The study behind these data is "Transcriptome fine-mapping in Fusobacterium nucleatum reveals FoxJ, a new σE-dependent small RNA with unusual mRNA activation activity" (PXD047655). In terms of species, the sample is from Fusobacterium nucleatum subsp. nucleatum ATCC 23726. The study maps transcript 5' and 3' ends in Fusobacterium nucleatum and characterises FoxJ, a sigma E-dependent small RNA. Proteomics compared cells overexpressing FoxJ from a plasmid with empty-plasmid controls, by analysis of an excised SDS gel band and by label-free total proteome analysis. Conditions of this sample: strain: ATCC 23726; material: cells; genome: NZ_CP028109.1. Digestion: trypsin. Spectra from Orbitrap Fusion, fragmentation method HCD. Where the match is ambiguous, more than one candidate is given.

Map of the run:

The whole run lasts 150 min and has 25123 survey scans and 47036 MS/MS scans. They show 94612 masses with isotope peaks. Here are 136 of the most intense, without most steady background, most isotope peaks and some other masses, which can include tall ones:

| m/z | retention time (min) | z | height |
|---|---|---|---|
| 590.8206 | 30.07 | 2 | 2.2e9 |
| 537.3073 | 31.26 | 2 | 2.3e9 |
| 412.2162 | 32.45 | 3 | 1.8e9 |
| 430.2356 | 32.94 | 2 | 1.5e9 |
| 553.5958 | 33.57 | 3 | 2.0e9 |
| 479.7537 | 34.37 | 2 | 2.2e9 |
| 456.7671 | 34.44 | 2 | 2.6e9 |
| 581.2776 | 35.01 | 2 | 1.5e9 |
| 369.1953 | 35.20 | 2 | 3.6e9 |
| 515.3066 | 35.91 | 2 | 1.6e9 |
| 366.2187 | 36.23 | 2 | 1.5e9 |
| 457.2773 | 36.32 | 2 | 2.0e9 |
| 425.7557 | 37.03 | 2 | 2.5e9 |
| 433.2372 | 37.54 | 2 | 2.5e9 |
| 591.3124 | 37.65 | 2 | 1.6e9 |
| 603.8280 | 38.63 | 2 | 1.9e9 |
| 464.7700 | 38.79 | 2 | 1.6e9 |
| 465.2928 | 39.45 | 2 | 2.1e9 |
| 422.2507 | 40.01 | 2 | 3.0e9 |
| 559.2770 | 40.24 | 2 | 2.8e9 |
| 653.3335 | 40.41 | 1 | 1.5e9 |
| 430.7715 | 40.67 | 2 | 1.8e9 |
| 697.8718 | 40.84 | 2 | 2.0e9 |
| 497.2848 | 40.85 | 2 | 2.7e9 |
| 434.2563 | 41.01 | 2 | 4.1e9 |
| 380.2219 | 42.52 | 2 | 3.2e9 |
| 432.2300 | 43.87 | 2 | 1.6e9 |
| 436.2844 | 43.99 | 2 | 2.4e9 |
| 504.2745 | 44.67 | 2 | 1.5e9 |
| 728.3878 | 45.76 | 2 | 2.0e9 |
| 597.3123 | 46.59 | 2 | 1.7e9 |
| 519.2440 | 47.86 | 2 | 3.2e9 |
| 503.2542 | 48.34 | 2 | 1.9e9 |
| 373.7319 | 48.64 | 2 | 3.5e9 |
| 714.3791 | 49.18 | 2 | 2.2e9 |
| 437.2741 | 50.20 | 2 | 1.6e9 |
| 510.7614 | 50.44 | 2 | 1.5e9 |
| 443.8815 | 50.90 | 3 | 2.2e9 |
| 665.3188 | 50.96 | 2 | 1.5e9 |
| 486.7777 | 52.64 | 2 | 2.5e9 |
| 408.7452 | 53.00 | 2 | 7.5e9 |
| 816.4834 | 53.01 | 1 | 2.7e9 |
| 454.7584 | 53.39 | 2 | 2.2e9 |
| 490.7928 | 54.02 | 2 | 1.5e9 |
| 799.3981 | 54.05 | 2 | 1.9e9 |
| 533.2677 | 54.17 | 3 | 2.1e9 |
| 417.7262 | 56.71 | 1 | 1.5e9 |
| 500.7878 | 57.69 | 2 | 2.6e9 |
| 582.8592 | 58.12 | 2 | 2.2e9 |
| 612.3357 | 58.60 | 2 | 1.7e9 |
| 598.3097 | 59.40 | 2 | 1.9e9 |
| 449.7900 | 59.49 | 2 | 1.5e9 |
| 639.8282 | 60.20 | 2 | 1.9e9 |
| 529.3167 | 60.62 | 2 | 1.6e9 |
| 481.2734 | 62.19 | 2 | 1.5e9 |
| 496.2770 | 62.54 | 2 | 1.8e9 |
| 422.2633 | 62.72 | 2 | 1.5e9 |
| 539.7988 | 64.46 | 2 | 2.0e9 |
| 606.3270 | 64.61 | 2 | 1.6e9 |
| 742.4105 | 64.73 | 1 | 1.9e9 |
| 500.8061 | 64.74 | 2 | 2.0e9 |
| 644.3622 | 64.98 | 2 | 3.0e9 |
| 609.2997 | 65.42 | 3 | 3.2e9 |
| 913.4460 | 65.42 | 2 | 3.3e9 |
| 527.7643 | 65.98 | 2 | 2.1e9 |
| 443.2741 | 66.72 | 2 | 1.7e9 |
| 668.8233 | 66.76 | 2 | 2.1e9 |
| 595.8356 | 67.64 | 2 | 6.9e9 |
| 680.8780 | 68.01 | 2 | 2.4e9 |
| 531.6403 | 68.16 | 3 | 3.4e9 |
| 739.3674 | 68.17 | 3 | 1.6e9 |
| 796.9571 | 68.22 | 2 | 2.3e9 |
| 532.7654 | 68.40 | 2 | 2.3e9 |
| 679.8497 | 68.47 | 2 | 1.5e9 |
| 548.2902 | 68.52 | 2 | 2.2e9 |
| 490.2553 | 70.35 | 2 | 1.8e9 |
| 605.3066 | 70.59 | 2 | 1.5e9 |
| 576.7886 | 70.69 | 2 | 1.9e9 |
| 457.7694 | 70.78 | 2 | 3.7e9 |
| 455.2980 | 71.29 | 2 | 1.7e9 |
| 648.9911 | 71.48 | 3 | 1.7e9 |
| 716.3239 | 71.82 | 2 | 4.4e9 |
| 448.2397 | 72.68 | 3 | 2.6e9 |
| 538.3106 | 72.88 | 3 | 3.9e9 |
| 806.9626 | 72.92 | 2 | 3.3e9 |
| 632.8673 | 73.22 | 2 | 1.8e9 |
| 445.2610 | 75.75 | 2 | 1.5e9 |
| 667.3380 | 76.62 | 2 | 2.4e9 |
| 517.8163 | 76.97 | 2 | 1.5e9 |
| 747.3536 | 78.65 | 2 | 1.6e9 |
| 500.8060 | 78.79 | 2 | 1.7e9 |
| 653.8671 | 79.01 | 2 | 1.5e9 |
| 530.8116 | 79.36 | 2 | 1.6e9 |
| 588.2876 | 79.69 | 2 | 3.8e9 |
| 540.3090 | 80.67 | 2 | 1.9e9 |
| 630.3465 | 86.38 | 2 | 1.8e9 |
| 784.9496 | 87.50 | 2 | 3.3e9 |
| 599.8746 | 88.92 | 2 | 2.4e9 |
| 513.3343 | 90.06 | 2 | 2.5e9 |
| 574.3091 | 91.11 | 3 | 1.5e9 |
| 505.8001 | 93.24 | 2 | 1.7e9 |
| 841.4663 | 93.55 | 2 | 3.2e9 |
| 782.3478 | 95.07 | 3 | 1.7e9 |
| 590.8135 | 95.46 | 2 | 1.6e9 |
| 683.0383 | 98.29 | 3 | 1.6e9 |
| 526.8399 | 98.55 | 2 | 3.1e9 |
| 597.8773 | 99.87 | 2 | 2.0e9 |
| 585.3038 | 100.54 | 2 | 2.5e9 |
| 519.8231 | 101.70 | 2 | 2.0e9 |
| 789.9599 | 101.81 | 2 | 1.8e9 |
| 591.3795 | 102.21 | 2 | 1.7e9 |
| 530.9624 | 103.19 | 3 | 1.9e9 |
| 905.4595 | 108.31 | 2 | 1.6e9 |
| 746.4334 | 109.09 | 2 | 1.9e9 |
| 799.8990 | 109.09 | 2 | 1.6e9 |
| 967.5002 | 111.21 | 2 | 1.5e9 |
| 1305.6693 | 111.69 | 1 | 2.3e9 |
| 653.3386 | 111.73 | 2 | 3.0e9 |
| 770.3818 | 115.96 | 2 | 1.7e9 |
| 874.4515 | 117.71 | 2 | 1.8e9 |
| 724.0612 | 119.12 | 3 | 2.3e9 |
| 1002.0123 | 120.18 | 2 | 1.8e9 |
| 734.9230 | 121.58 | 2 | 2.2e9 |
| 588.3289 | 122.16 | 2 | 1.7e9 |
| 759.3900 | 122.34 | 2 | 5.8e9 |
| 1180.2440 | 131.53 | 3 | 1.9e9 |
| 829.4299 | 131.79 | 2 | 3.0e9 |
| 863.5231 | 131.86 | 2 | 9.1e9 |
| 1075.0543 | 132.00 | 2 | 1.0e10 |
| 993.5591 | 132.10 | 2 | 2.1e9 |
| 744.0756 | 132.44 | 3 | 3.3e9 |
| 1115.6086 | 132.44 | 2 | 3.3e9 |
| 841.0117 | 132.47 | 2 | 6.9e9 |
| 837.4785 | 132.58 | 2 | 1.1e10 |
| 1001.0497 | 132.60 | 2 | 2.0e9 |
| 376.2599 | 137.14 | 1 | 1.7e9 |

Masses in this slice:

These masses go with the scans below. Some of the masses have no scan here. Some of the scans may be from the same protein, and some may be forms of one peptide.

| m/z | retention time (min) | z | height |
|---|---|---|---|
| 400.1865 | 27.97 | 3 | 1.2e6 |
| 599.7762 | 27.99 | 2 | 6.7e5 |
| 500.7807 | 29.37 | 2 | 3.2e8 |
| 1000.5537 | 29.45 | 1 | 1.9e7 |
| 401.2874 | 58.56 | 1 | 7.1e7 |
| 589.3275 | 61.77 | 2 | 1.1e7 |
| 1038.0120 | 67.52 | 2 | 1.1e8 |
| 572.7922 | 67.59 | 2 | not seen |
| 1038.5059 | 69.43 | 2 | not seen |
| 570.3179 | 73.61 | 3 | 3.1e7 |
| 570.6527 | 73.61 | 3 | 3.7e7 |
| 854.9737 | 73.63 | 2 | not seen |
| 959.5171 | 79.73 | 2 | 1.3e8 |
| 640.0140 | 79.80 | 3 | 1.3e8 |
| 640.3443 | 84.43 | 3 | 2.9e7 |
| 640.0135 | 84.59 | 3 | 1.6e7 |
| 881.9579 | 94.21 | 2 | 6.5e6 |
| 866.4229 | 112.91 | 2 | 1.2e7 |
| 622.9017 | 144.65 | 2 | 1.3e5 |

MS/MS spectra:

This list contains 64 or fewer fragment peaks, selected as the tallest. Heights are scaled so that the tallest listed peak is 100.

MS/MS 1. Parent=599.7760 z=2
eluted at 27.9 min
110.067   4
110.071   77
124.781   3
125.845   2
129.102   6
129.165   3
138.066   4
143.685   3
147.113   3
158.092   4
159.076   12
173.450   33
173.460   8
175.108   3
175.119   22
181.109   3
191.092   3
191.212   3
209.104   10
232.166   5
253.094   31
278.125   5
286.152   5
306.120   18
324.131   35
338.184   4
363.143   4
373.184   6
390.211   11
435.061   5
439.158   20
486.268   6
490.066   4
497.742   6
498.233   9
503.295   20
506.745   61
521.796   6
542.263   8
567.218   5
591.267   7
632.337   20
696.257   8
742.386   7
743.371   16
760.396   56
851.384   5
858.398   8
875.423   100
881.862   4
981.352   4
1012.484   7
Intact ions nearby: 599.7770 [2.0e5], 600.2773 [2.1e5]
Sequence: DAHN[Deamidated]QELSQR (near certain)
Source protein: OmpA family protein (pdsO, D5REW7)
Matched peaks: 875.42 [y7], 110.07 [imm(H)], 506.75 [y8(2+)], 760.40 [y6], 324.13 [b3], 253.09 [internal HN[Deamidated]], 175.12 [y1], 439.16 [b4], 503.30 [y4], 632.34 [y5], 306.12 [b3-H2O], 743.37 [y6-NH3], 159.08 [a2], 390.21 [y3], 209.10 [internal AH], 498.23 [y8-NH3(2+)], 696.26 [b6], 858.40 [y7-NH3], 542.26 [y9(2+)], 1012.48 [y8], 591.27 [parent-NH3(2+)], 742.39 [y6-H2O], 486.27 [y4-NH3], 497.74 [y8-H2O(2+)], 373.18 [y3-NH3], 567.22 [b5], 286.15 [y2-NH3], 158.09 [y1-NH3], 181.11 [internal AH-CO]

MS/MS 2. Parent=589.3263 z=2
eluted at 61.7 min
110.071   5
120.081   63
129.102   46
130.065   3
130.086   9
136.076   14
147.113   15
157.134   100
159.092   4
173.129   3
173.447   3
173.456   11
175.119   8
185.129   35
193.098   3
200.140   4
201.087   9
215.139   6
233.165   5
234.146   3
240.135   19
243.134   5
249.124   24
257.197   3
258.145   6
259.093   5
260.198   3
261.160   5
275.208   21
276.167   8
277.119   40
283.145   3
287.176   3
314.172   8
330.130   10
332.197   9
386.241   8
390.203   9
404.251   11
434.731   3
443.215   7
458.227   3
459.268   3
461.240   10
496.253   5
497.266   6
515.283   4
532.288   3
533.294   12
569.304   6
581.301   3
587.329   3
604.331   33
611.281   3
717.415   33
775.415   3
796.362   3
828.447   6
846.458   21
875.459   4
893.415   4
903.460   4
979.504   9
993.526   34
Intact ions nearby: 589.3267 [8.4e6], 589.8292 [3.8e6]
Sequence: AIFEIAEEKK (near certain)
Source protein: ATP synthase subunit delta (atpH, Q8RGD9)
Matched peaks: 157.13 [a2], 120.08 [imm(F)], 129.10 [y1-H2O], 277.12 [internal FE], 185.13 [b2], 993.53 [y8], 604.33 [y5], 717.42 [y6], 249.12 [internal FE-CO], 275.21 [y2], 846.46 [y7], 240.14 [internal EK-H2O], 147.11 [y1], 533.29 [y4], 404.25 [y3], 461.24 [b4], 330.13 [internal AEE], 130.09 [y1-NH3], 201.09 [internal AE], 332.20 [b3], 390.20 [internal IFE], 314.17 [internal EIA], 386.24 [y3-H2O], 443.22 [internal EIAE], 258.15 [internal EK], 497.27 [y8(2+)], 215.14 [internal EI-CO], 828.45 [y7-H2O], 243.13 [internal EI], 233.17 [internal IF-CO], 261.16 [internal IF], 259.09 [internal EE], 515.28 [y4-H2O], 458.23 [internal AEEK], 257.20 [y2-H2O]

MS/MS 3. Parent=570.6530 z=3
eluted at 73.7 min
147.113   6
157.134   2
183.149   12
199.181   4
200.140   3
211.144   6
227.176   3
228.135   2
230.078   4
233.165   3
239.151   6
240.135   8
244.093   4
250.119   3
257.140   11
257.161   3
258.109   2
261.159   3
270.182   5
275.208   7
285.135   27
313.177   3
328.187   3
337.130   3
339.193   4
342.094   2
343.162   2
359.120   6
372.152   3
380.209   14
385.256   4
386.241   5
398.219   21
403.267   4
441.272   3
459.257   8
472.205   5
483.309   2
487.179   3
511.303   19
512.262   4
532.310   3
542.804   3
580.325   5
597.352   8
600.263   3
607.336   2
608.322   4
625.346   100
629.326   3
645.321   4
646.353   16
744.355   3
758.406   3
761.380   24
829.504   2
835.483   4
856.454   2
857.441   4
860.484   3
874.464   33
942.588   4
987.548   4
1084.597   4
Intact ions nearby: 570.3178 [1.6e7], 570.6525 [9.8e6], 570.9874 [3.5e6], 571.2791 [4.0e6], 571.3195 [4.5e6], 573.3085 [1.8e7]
Sequence: HFILNPLIDNEQKK isolated at M+1 (near certain)
Source protein: ATP synthase subunit delta (atpH, Q8RGD9)
Matched peaks: 625.35 [b5], 874.46 [y7], 285.14 [b2], 761.38 [y6], 398.22 [b3], 511.30 [b4], 646.35 [y5], 380.21 [b3-H2O], 183.15 [internal PL-CO], 257.14 [a2], 597.35 [a5], 275.21 [y2], 211.14 [internal PL], 359.12 [internal DNE], 147.11 [y1], 472.21 [internal IDNE], 386.24 [y3-NH3], 857.44 [y7-NH3], 987.55 [y8], 403.27 [y3], 1084.60 [y9], 230.08 [internal DN], 199.18 [internal IL-CO], 385.26 [y3-H2O], 608.32 [b5-NH3], 835.48 [b7], 244.09 [internal NE], 744.36 [y6-NH3], 261.16 [internal FI], 487.18 [internal DNEQ], 372.15 [internal NEQ], 233.17 [internal FI-CO], 313.18 [b5(2+)], 257.16 [internal QK], 629.33 [y5-NH3], 200.14 [internal LN-CO], 542.80 [y9(2+)], 532.31 [y4], 227.18 [internal IL], 228.14 [internal LN], 607.34 [b5-H2O], 343.16 [internal IDN], 483.31 [a4], 258.11 [internal EQ], 856.45 [y7-H2O]

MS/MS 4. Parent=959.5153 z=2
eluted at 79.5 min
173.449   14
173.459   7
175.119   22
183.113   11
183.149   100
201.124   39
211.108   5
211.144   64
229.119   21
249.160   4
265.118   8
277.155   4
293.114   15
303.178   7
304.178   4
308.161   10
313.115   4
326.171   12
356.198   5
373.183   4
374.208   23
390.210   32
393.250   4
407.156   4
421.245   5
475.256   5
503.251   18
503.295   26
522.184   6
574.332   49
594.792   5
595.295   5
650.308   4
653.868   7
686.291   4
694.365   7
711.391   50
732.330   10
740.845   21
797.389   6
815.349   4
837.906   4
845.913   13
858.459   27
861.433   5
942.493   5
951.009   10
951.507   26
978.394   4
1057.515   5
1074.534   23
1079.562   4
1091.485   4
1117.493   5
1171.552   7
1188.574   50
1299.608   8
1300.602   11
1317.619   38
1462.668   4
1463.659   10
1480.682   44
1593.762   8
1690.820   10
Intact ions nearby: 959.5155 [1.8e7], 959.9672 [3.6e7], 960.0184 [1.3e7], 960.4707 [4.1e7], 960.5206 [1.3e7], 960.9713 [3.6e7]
Sequence: RANAVAQYLIAQGVSSNR (toss-up)
Source protein: OmpA family protein (pdsO, D5REW7), if the peptide is right
Matched peaks: 711.39 [b7], 175.12 [y1], 951.01 [parent-NH3(2+)], 694.37 [b7-NH3]
Probable second peptide in the scan: EVPIYENDTFHALSQR (2+), giving 229.12 [b2], 303.18 [y2], 326.17 [b3], 390.21 [y3], 503.30 [y4], 574.33 [y5], 858.46 [y7], 1074.53 [y9], 1188.57 [y10], 1317.62 [y11], 1480.68 [y12], 1593.76 [y13], 1690.82 [y14]

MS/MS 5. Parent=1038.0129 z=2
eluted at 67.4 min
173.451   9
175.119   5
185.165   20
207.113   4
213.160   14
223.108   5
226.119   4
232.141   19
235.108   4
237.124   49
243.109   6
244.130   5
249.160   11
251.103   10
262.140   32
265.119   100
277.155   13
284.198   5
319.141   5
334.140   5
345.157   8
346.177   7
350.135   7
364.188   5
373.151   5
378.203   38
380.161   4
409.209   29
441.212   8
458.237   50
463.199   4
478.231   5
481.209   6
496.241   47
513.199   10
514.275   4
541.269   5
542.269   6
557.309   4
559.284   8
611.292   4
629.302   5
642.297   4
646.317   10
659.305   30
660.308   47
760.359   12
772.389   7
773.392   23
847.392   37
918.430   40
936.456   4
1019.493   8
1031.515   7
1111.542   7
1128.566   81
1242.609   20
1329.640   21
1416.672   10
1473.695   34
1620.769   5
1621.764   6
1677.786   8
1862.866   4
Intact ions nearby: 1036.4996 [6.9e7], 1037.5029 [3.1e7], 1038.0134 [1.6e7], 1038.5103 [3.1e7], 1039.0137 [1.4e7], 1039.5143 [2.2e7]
Sequence: IVANGFGSSNPIASNSTPEGR (near certain)
Source protein: OmpA family protein (pdsO, D5REW7)
Matched peaks: 1128.57 [y11], 458.24 [y4], 918.43 [y9], 847.39 [y8], 1473.70 [y15], 1329.64 [y13], 185.17 [a2], 1242.61 [y12], 232.14 [y2], 213.16 [b2], 760.36 [y7], 1416.67 [y14], 646.32 [y6], 441.21 [y4-NH3], 559.28 [y5], 1677.79 [y17], 1111.54 [y11-NH3], 1031.52 [y10], 1621.76 [y16 isotope], 243.11 [internal ANG], 541.27 [y5-H2O], 284.20 [b3], 319.14 [internal NGF], 1620.77 [y16], 175.12 [y1], 1862.87 [y19]

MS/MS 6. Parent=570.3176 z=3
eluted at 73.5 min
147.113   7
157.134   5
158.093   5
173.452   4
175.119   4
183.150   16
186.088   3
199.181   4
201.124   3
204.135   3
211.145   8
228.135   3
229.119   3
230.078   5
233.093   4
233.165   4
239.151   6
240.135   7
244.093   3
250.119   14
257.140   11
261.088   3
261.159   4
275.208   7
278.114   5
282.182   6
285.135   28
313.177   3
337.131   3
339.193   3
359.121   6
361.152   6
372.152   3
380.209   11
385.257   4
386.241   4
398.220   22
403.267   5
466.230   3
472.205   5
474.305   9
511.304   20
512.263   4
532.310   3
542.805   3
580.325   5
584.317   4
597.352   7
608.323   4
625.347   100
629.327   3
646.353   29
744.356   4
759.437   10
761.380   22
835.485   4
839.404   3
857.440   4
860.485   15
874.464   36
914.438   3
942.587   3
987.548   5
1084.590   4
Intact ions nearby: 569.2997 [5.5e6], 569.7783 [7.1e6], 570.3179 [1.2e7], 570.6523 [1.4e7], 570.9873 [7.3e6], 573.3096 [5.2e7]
Sequence: HFILNPLIDNEQKK (near certain)
Source protein: ATP synthase subunit delta (atpH, Q8RGD9)
Matched peaks: 625.35 [b5], 874.46 [y7], 646.35 [y5], 285.14 [b2], 398.22 [b3], 761.38 [y6], 511.30 [b4], 183.15 [internal PL-CO], 257.14 [a2], 380.21 [b3-H2O], 211.15 [internal PL], 597.35 [a5], 147.11 [y1], 275.21 [y2], 359.12 [internal DNE], 987.55 [y8], 472.21 [internal IDNE], 230.08 [internal DN], 403.27 [y3], 261.16 [internal FI], 857.44 [y7-NH3], 608.32 [b5-NH3], 386.24 [y3-NH3], 233.17 [internal FI-CO], 744.36 [y6-NH3], 835.49 [b7], 385.26 [y3-H2O], 542.81 [y9(2+)], 629.33 [y5-NH3], 532.31 [y4], 372.15 [internal NEQ], 313.18 [b5(2+)], 228.14 [internal LN], 244.09 [internal NE], 229.12 [internal ID], 201.12 [internal ID-CO]

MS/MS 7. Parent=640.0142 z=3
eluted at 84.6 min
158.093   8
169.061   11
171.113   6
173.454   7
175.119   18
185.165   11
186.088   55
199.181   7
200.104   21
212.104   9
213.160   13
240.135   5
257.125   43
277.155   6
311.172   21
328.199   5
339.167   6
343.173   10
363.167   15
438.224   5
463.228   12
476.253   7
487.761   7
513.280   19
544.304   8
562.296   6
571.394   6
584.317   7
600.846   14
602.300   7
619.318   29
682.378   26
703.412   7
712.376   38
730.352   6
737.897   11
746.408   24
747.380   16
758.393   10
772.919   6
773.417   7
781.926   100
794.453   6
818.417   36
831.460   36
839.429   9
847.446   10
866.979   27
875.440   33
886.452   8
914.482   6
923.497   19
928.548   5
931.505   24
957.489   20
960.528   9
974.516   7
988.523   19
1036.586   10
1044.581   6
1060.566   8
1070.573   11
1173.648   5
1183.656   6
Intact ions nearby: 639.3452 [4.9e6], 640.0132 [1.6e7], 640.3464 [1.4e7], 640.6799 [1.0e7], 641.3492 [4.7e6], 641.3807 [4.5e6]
Sequence: not identified

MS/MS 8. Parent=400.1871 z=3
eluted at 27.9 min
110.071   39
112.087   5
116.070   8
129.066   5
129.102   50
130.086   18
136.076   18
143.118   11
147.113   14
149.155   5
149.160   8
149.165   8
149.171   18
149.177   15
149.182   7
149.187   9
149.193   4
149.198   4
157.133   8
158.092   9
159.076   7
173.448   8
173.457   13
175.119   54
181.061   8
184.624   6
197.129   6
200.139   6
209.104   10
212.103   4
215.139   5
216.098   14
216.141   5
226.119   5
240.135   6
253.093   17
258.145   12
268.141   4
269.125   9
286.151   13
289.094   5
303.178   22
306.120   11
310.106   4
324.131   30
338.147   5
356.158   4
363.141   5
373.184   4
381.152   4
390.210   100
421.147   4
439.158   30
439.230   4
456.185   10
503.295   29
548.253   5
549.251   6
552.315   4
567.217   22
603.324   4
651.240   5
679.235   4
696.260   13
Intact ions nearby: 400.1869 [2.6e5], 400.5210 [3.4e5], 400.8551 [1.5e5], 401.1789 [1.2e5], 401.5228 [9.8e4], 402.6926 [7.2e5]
The same neutral mass as scan 1, at another charge and at about the same time. Recurring here: scan 1's b3, b4, b5, b6, y1, y3 and y4.
Sequence: DAHN[Deamidated]QELSQR (near certain)
Source protein: OmpA family protein (pdsO, D5REW7)
Matched peaks: 390.21 [y3], 175.12 [y1], 110.07 [imm(H)], 324.13 [b3], 439.16 [b4], 503.30 [y4], 303.18 [y2], 567.22 [b5], 253.09 [internal HN[Deamidated]], 216.10 [internal SQ], 286.15 [y2-NH3], 696.26 [b6], 306.12 [b3-H2O], 209.10 [internal AH], 158.09 [y1-NH3], 159.08 [a2], 112.09 [imm(R-NH3)], 421.15 [b4-H2O], 373.18 [y3-NH3], 381.15 [internal HN[Deamidated]Q], 679.24 [b6-NH3]

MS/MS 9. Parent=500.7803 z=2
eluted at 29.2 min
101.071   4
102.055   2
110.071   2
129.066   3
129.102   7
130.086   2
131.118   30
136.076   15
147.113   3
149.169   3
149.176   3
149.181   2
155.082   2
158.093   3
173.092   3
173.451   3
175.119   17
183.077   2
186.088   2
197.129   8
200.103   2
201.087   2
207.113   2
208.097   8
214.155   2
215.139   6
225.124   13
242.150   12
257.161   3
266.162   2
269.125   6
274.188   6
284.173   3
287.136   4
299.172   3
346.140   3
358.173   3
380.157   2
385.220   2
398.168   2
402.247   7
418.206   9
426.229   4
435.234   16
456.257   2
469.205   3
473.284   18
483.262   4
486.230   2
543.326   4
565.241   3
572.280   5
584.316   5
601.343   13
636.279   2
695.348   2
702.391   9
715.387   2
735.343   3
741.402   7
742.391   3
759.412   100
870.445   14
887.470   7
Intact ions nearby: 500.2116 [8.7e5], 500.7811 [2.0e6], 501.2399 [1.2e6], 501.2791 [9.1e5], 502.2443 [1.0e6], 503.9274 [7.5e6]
Sequence: LQGTQAQVR (near certain)
Source protein: OmpA family protein (pdsO, D5REW7)
Matched peaks: 759.41 [y7], 473.28 [y4], 175.12 [y1], 435.23 [y8-H2O(2+)], 870.45 [y8-NH3], 601.34 [y5], 225.12 [b2-NH3], 242.15 [b2], 702.39 [y6], 402.25 [y3], 887.47 [y8], 741.40 [y7-H2O], 269.13 [internal QGT-H2O], 274.19 [y2], 584.32 [y5-NH3], 287.14 [internal QGT], 101.07 [imm(Q)], 257.16 [y2-NH3], 742.39 [y7-NH3], 158.09 [y1-NH3], 299.17 [b3], 358.17 [internal GTQA], 456.26 [y4-NH3], 214.16 [a2], 186.09 [internal QG], 385.22 [y3-NH3], 200.10 [internal QA]

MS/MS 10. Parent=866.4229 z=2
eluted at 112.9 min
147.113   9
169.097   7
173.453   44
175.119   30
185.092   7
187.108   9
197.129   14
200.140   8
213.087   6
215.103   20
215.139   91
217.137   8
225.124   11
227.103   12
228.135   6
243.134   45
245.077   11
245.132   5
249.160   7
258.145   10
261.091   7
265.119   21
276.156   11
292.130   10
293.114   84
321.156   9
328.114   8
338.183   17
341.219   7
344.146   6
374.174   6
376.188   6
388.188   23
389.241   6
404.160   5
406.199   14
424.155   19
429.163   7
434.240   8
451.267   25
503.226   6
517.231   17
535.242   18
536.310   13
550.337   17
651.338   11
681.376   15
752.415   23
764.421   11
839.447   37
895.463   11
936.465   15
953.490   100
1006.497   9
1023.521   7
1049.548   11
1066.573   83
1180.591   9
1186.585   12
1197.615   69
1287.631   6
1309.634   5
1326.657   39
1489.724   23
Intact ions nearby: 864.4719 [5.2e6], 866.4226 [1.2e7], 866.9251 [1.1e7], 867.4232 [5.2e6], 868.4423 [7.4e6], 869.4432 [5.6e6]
Sequence: EIYEMLNSAMVLYR (near certain)
Source protein: ATP synthase subunit delta (atpH, Q8RGD9)
Matched peaks: 953.49 [y8], 215.14 [a2], 293.11 [internal YE], 1066.57 [y9], 1197.62 [y10], 243.13 [b2], 1326.66 [y11], 839.45 [y7], 175.12 [y1], 451.27 [y3], 752.42 [y6], 1489.72 [y12], 388.19 [b3-H2O], 265.12 [internal YE-CO], 424.16 [internal YEM], 535.24 [b4], 338.18 [y2], 517.23 [b4-H2O], 550.34 [y4], 681.38 [y5], 936.47 [y8-NH3], 406.20 [b3], 1049.55 [y9-NH3], 225.12 [b2-H2O], 321.16 [y2-NH3], 1180.59 [y10-NH3], 200.14 [internal LN-CO], 434.24 [y3-NH3], 217.14 [internal ML-CO], 261.09 [internal EM], 228.14 [internal LN], 374.17 [internal EML], 245.13 [internal ML], 1309.63 [y11-NH3], 404.16 [internal NSAM]

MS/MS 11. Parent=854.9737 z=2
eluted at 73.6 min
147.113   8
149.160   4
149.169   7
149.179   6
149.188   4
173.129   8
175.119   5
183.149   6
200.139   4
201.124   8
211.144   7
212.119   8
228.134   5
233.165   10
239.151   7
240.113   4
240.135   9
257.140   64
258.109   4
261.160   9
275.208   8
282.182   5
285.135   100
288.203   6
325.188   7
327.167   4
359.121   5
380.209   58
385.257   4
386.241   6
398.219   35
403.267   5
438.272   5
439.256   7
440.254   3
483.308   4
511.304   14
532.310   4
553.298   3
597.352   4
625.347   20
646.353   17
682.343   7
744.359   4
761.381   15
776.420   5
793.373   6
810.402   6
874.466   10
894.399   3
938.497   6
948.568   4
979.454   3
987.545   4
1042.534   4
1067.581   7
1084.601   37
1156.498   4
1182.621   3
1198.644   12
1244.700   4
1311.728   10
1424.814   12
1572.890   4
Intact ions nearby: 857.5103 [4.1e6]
Same neutral mass as scan 6, at another charge and at about the same time. Recurring here: that scan's y1, y2, y3, y4, y5, y6, y7 and y8.
Sequence: HFILNPLIDNEQKK (near certain)
Source protein: ATP synthase subunit delta (atpH, Q8RGD9)
Matched peaks: 285.14 [b2], 257.14 [a2], 380.21 [b3-H2O], 1084.60 [y9], 398.22 [b3], 625.35 [b5], 646.35 [y5], 761.38 [y6], 511.30 [b4], 1424.81 [y12], 1198.64 [y10], 1311.73 [y11], 874.47 [y7], 233.17 [internal FI-CO], 261.16 [internal FI], 147.11 [y1], 275.21 [y2], 439.26 [internal PLID], 682.34 [internal PLIDNE], 1067.58 [y9-NH3], 211.14 [internal PL], 325.19 [internal LNP], 183.15 [internal PL-CO], 386.24 [y3-NH3], 403.27 [y3], 228.13 [internal LN], 438.27 [internal ILNP], 359.12 [internal DNE], 597.35 [a5], 258.11 [internal EQ], 987.55 [y8], 744.36 [y6-NH3], 385.26 [y3-H2O], 532.31 [y4], 200.14 [internal LN-CO], 483.31 [a4], 948.57 [b8], 553.30 [internal PLIDN]

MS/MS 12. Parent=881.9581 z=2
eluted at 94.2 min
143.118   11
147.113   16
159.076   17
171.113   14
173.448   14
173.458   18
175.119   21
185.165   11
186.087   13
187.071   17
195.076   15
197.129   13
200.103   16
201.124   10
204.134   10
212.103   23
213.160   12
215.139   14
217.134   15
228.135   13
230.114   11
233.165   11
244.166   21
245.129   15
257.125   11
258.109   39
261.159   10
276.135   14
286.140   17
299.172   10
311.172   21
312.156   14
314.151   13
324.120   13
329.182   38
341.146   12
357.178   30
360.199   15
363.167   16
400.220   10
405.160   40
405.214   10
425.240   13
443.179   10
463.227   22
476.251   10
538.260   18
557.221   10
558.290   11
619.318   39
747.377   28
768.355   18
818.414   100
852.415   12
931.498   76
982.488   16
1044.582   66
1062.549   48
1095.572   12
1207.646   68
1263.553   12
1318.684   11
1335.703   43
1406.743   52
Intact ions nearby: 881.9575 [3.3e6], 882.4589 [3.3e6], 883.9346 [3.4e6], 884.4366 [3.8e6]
Sequence: AN[Deamidated]AVAQYLIAQGVSSNR (very likely)
Source protein: OmpA family protein (pdsO, D5REW7)
Matched peaks: 818.41 [y8], 931.50 [y9], 1207.65 [y11], 1044.58 [y10], 1406.74 [y13], 1335.70 [y12], 619.32 [y6], 258.11 [b3], 329.18 [a4], 357.18 [b4], 747.38 [y7], 463.23 [y4], 175.12 [y1], 538.26 [b6-H2O], 286.14 [internal N[Deamidated]AV], 187.07 [b2], 159.08 [a2], 363.17 [internal AQY], 200.10 [internal AQ], 171.11 [internal AV], 186.09 [internal QG], 230.11 [a3], 143.12 [internal AV-CO], 1318.68 [y12-NH3], 257.13 [internal AQG], 299.17 [internal VAQ], 405.21 [internal QYL], 476.25 [internal AQYL]

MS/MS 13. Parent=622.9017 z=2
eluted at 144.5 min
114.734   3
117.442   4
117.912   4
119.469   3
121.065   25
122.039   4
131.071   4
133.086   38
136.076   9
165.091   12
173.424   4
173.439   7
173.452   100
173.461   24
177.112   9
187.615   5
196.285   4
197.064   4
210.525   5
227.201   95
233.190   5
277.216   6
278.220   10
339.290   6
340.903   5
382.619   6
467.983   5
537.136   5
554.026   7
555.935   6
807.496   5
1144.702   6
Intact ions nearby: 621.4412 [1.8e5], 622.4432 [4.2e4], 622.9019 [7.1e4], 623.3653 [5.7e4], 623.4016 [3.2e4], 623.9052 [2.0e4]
Sequence: unidentified

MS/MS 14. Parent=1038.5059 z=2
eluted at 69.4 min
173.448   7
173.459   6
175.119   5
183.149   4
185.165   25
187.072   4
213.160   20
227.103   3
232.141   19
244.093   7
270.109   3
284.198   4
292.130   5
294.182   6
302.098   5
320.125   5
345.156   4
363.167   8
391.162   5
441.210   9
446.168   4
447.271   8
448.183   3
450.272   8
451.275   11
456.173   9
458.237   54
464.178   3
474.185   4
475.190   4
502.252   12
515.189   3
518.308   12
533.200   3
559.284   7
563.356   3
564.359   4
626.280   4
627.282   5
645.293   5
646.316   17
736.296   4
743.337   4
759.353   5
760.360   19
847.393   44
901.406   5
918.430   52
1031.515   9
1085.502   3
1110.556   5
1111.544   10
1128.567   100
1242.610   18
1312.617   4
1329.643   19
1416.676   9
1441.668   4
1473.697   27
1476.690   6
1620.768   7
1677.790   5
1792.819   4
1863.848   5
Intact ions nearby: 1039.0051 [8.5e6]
Compared with scan 5, this peptide measures about 0.99 Da heavier. Shared peaks include that scan's y10, y11, y12, y13, y14, y15, y16 and y17. Shifted by that mass: that scan's y19 to 1863.85.
Sequence: IVAN[Deamidated]GFGSSNPIASNSTPEGR (near certain)
Source protein: OmpA family protein (pdsO, D5REW7)
Matched peaks: 1128.57 [y11], 458.24 [y4], 918.43 [y9], 847.39 [y8], 1473.70 [y15], 185.17 [a2], 213.16 [b2], 1329.64 [y13], 760.36 [y7], 232.14 [y2], 1242.61 [y12], 646.32 [y6], 1111.54 [y11-NH3], 1416.68 [y14], 441.21 [y4-NH3], 1031.52 [y10], 559.28 [y5], 244.09 [internal AN[Deamidated]G], 1620.77 [y16], 175.12 [y1], 391.16 [internal AN[Deamidated]GF], 1677.79 [y17], 292.13 [internal FGS], 320.13 [internal N[Deamidated]GF], 1863.85 [y19], 1110.56 [y11-H2O], 901.41 [y9-NH3], 284.20 [b3], 1792.82 [y18], 743.34 [y7-NH3], 187.07 [internal AN[Deamidated]], 1312.62 [y13-NH3], 227.10 [internal PE]

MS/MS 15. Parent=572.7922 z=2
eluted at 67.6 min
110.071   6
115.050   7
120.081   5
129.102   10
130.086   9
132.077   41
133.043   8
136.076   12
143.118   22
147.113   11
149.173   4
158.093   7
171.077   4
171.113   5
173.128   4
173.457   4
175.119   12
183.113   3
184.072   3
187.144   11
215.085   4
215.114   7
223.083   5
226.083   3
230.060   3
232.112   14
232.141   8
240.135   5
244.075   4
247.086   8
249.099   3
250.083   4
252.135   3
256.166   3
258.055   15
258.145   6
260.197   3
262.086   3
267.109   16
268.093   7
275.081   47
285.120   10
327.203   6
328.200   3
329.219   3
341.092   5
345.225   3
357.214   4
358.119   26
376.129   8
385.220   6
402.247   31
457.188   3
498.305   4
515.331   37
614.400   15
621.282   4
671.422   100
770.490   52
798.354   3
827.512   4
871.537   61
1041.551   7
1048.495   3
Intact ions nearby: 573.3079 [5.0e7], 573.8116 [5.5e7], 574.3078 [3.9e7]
Sequence: no peptide assigned
Several fragments fit a peptide of similar m/z: NC[Carbamidomethyl]TVGVIGLGR (2+), giving 175.12 [y1], 232.14 [y2], 275.08 [b2], 345.23 [y3], 376.13 [b3], 402.25 [y4], 515.33 [y5], 614.40 [y6], 671.42 [y7], 770.49 [y8], 871.54 [y9]

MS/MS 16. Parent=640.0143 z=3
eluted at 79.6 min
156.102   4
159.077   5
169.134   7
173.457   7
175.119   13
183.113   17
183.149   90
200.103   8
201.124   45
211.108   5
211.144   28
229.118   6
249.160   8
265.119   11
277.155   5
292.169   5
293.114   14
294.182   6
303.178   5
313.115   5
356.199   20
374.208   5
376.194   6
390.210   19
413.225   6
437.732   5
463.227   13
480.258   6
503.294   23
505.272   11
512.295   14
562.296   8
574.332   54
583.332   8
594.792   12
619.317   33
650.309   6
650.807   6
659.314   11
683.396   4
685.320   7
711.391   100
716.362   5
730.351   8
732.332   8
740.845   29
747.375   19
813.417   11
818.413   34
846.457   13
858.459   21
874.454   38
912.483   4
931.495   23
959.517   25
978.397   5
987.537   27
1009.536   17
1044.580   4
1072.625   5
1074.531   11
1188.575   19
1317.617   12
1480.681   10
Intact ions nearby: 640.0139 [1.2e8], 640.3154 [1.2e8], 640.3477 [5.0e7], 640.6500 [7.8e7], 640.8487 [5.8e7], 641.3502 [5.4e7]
Compared with scan 12, this peptide measures about 155.12 Da heavier. Shared peaks include scan 12's y1, y4, y6, y7, y8, y9 and y10. Moved by the same mass: scan 12's b3 to 413.23 (b4 here), b4 to 512.30 (b5 here).
Sequence: RANAVAQYLIAQGVSSNR (near certain)
Source protein: OmpA family protein (pdsO, D5REW7)
Matched peaks: 711.39 [b7], 874.45 [b8], 818.41 [y8], 619.32 [y6], 987.54 [b9], 959.52 [parent(2+)], 931.50 [y9], 356.20 [b7(2+)], 747.38 [y7], 512.30 [b5], 175.12 [y1], 846.46 [a8], 463.23 [y4], 562.30 [y5], 583.33 [b6], 730.35 [y7-NH3], 413.23 [b4], 376.19 [y3], 292.17 [b6(2+)], 437.73 [b8(2+)], 1044.58 [y10], 683.40 [a7]
Probable second peptide in the scan: EVPIYENDTFHALSQR (3+), giving 229.12 [b2], 303.18 [y2], 390.21 [y3], 503.29 [y4], 574.33 [y5], 858.46 [y7], 1074.53 [y9], 1188.58 [y10], 1317.62 [y11], 1480.68 [y12]

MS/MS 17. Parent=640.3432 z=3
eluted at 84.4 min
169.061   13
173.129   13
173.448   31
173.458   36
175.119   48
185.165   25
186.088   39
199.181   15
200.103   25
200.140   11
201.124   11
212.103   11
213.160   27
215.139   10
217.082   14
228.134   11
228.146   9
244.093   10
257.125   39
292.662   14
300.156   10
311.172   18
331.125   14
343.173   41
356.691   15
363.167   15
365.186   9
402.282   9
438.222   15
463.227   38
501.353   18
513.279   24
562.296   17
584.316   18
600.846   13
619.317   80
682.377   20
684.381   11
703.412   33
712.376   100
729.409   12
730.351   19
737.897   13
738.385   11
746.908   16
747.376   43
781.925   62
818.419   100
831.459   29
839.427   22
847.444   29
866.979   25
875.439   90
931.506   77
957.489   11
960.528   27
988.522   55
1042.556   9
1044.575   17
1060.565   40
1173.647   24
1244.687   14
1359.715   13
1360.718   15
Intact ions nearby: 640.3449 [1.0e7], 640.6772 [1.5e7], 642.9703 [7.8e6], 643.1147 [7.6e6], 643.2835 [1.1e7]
Relative to scan 16, this peptide measures about 0.99 Da heavier. The peaks in common include scan 16's y1, y4, y5, y6, y7, y8 and y10. Shifted by that mass, divided by the ion's charge: that scan's b5 to 513.28, b6 to 584.32, b6(2+) to 292.66, b7 to 712.38, b7(2+) to 356.69.
Sequence: RAN[Deamidated]AVAQYLIAQGVSSNR (near certain)
Source protein: OmpA family protein (pdsO, D5REW7)
Matched peaks: 712.38 [b7], 818.42 [y8], 875.44 [b8], 619.32 [y6], 988.52 [b9], 175.12 [y1], 747.38 [y7], 343.17 [b3], 257.13 [internal AQG], 186.09 [internal QG], 463.23 [y4], 847.44 [a8], 960.53 [a9], 200.10 [internal AQ], 513.28 [b5], 730.35 [y7-NH3], 584.32 [b6], 1044.58 [y10], 562.30 [y5], 363.17 [internal AQY], 356.69 [b7(2+)], 438.22 [b8(2+)], 292.66 [b6(2+)], 684.38 [a7], 228.15 [b2], 365.19 [y7-H2O(2+)]

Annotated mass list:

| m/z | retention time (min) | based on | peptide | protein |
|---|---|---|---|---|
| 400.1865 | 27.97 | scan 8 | DAHN[Deamidated]QELSQR | pdsO |
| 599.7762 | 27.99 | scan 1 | DAHN[Deamidated]QELSQR | pdsO |
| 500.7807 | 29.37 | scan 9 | LQGTQAQVR | pdsO |
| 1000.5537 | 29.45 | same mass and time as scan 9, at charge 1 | LQGTQAQVR | pdsO |
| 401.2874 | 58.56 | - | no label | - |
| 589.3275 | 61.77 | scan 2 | AIFEIAEEKK | atpH |
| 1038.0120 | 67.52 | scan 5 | IVANGFGSSNPIASNSTPEGR | pdsO |
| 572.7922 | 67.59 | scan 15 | no label | - |
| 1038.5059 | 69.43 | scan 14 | IVAN[Deamidated]GFGSSNPIASNSTPEGR | pdsO |
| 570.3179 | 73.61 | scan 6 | HFILNPLIDNEQKK | atpH |
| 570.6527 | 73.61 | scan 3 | HFILNPLIDNEQKK isolated at M+1 | atpH |
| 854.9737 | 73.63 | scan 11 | HFILNPLIDNEQKK | atpH |
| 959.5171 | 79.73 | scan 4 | RANAVAQYLIAQGVSSNR (uncertain) | pdsO, if the peptide is right |
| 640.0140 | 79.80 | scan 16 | RANAVAQYLIAQGVSSNR | pdsO |
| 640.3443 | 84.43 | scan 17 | RAN[Deamidated]AVAQYLIAQGVSSNR | pdsO |
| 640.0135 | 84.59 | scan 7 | no label | - |
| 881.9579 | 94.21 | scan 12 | AN[Deamidated]AVAQYLIAQGVSSNR | pdsO |
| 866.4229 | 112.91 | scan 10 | EIYEMLNSAMVLYR | atpH |
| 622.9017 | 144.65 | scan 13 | no label | - |

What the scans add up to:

- Scans 1, 5, 8, 9, 12, 14, 16 and 17: 5 peptides of OmpA family protein (pdsO, D5REW7). These scans cover residues 80-88 and 146-194 of its 208 residues. Scan 4 may belong here too.
- Scans 2, 3, 6, 10 and 11: 3 peptides of ATP synthase subunit delta (atpH, Q8RGD9). These scans cover residues 13-22, 26-39 and 46-59 of its 174 residues.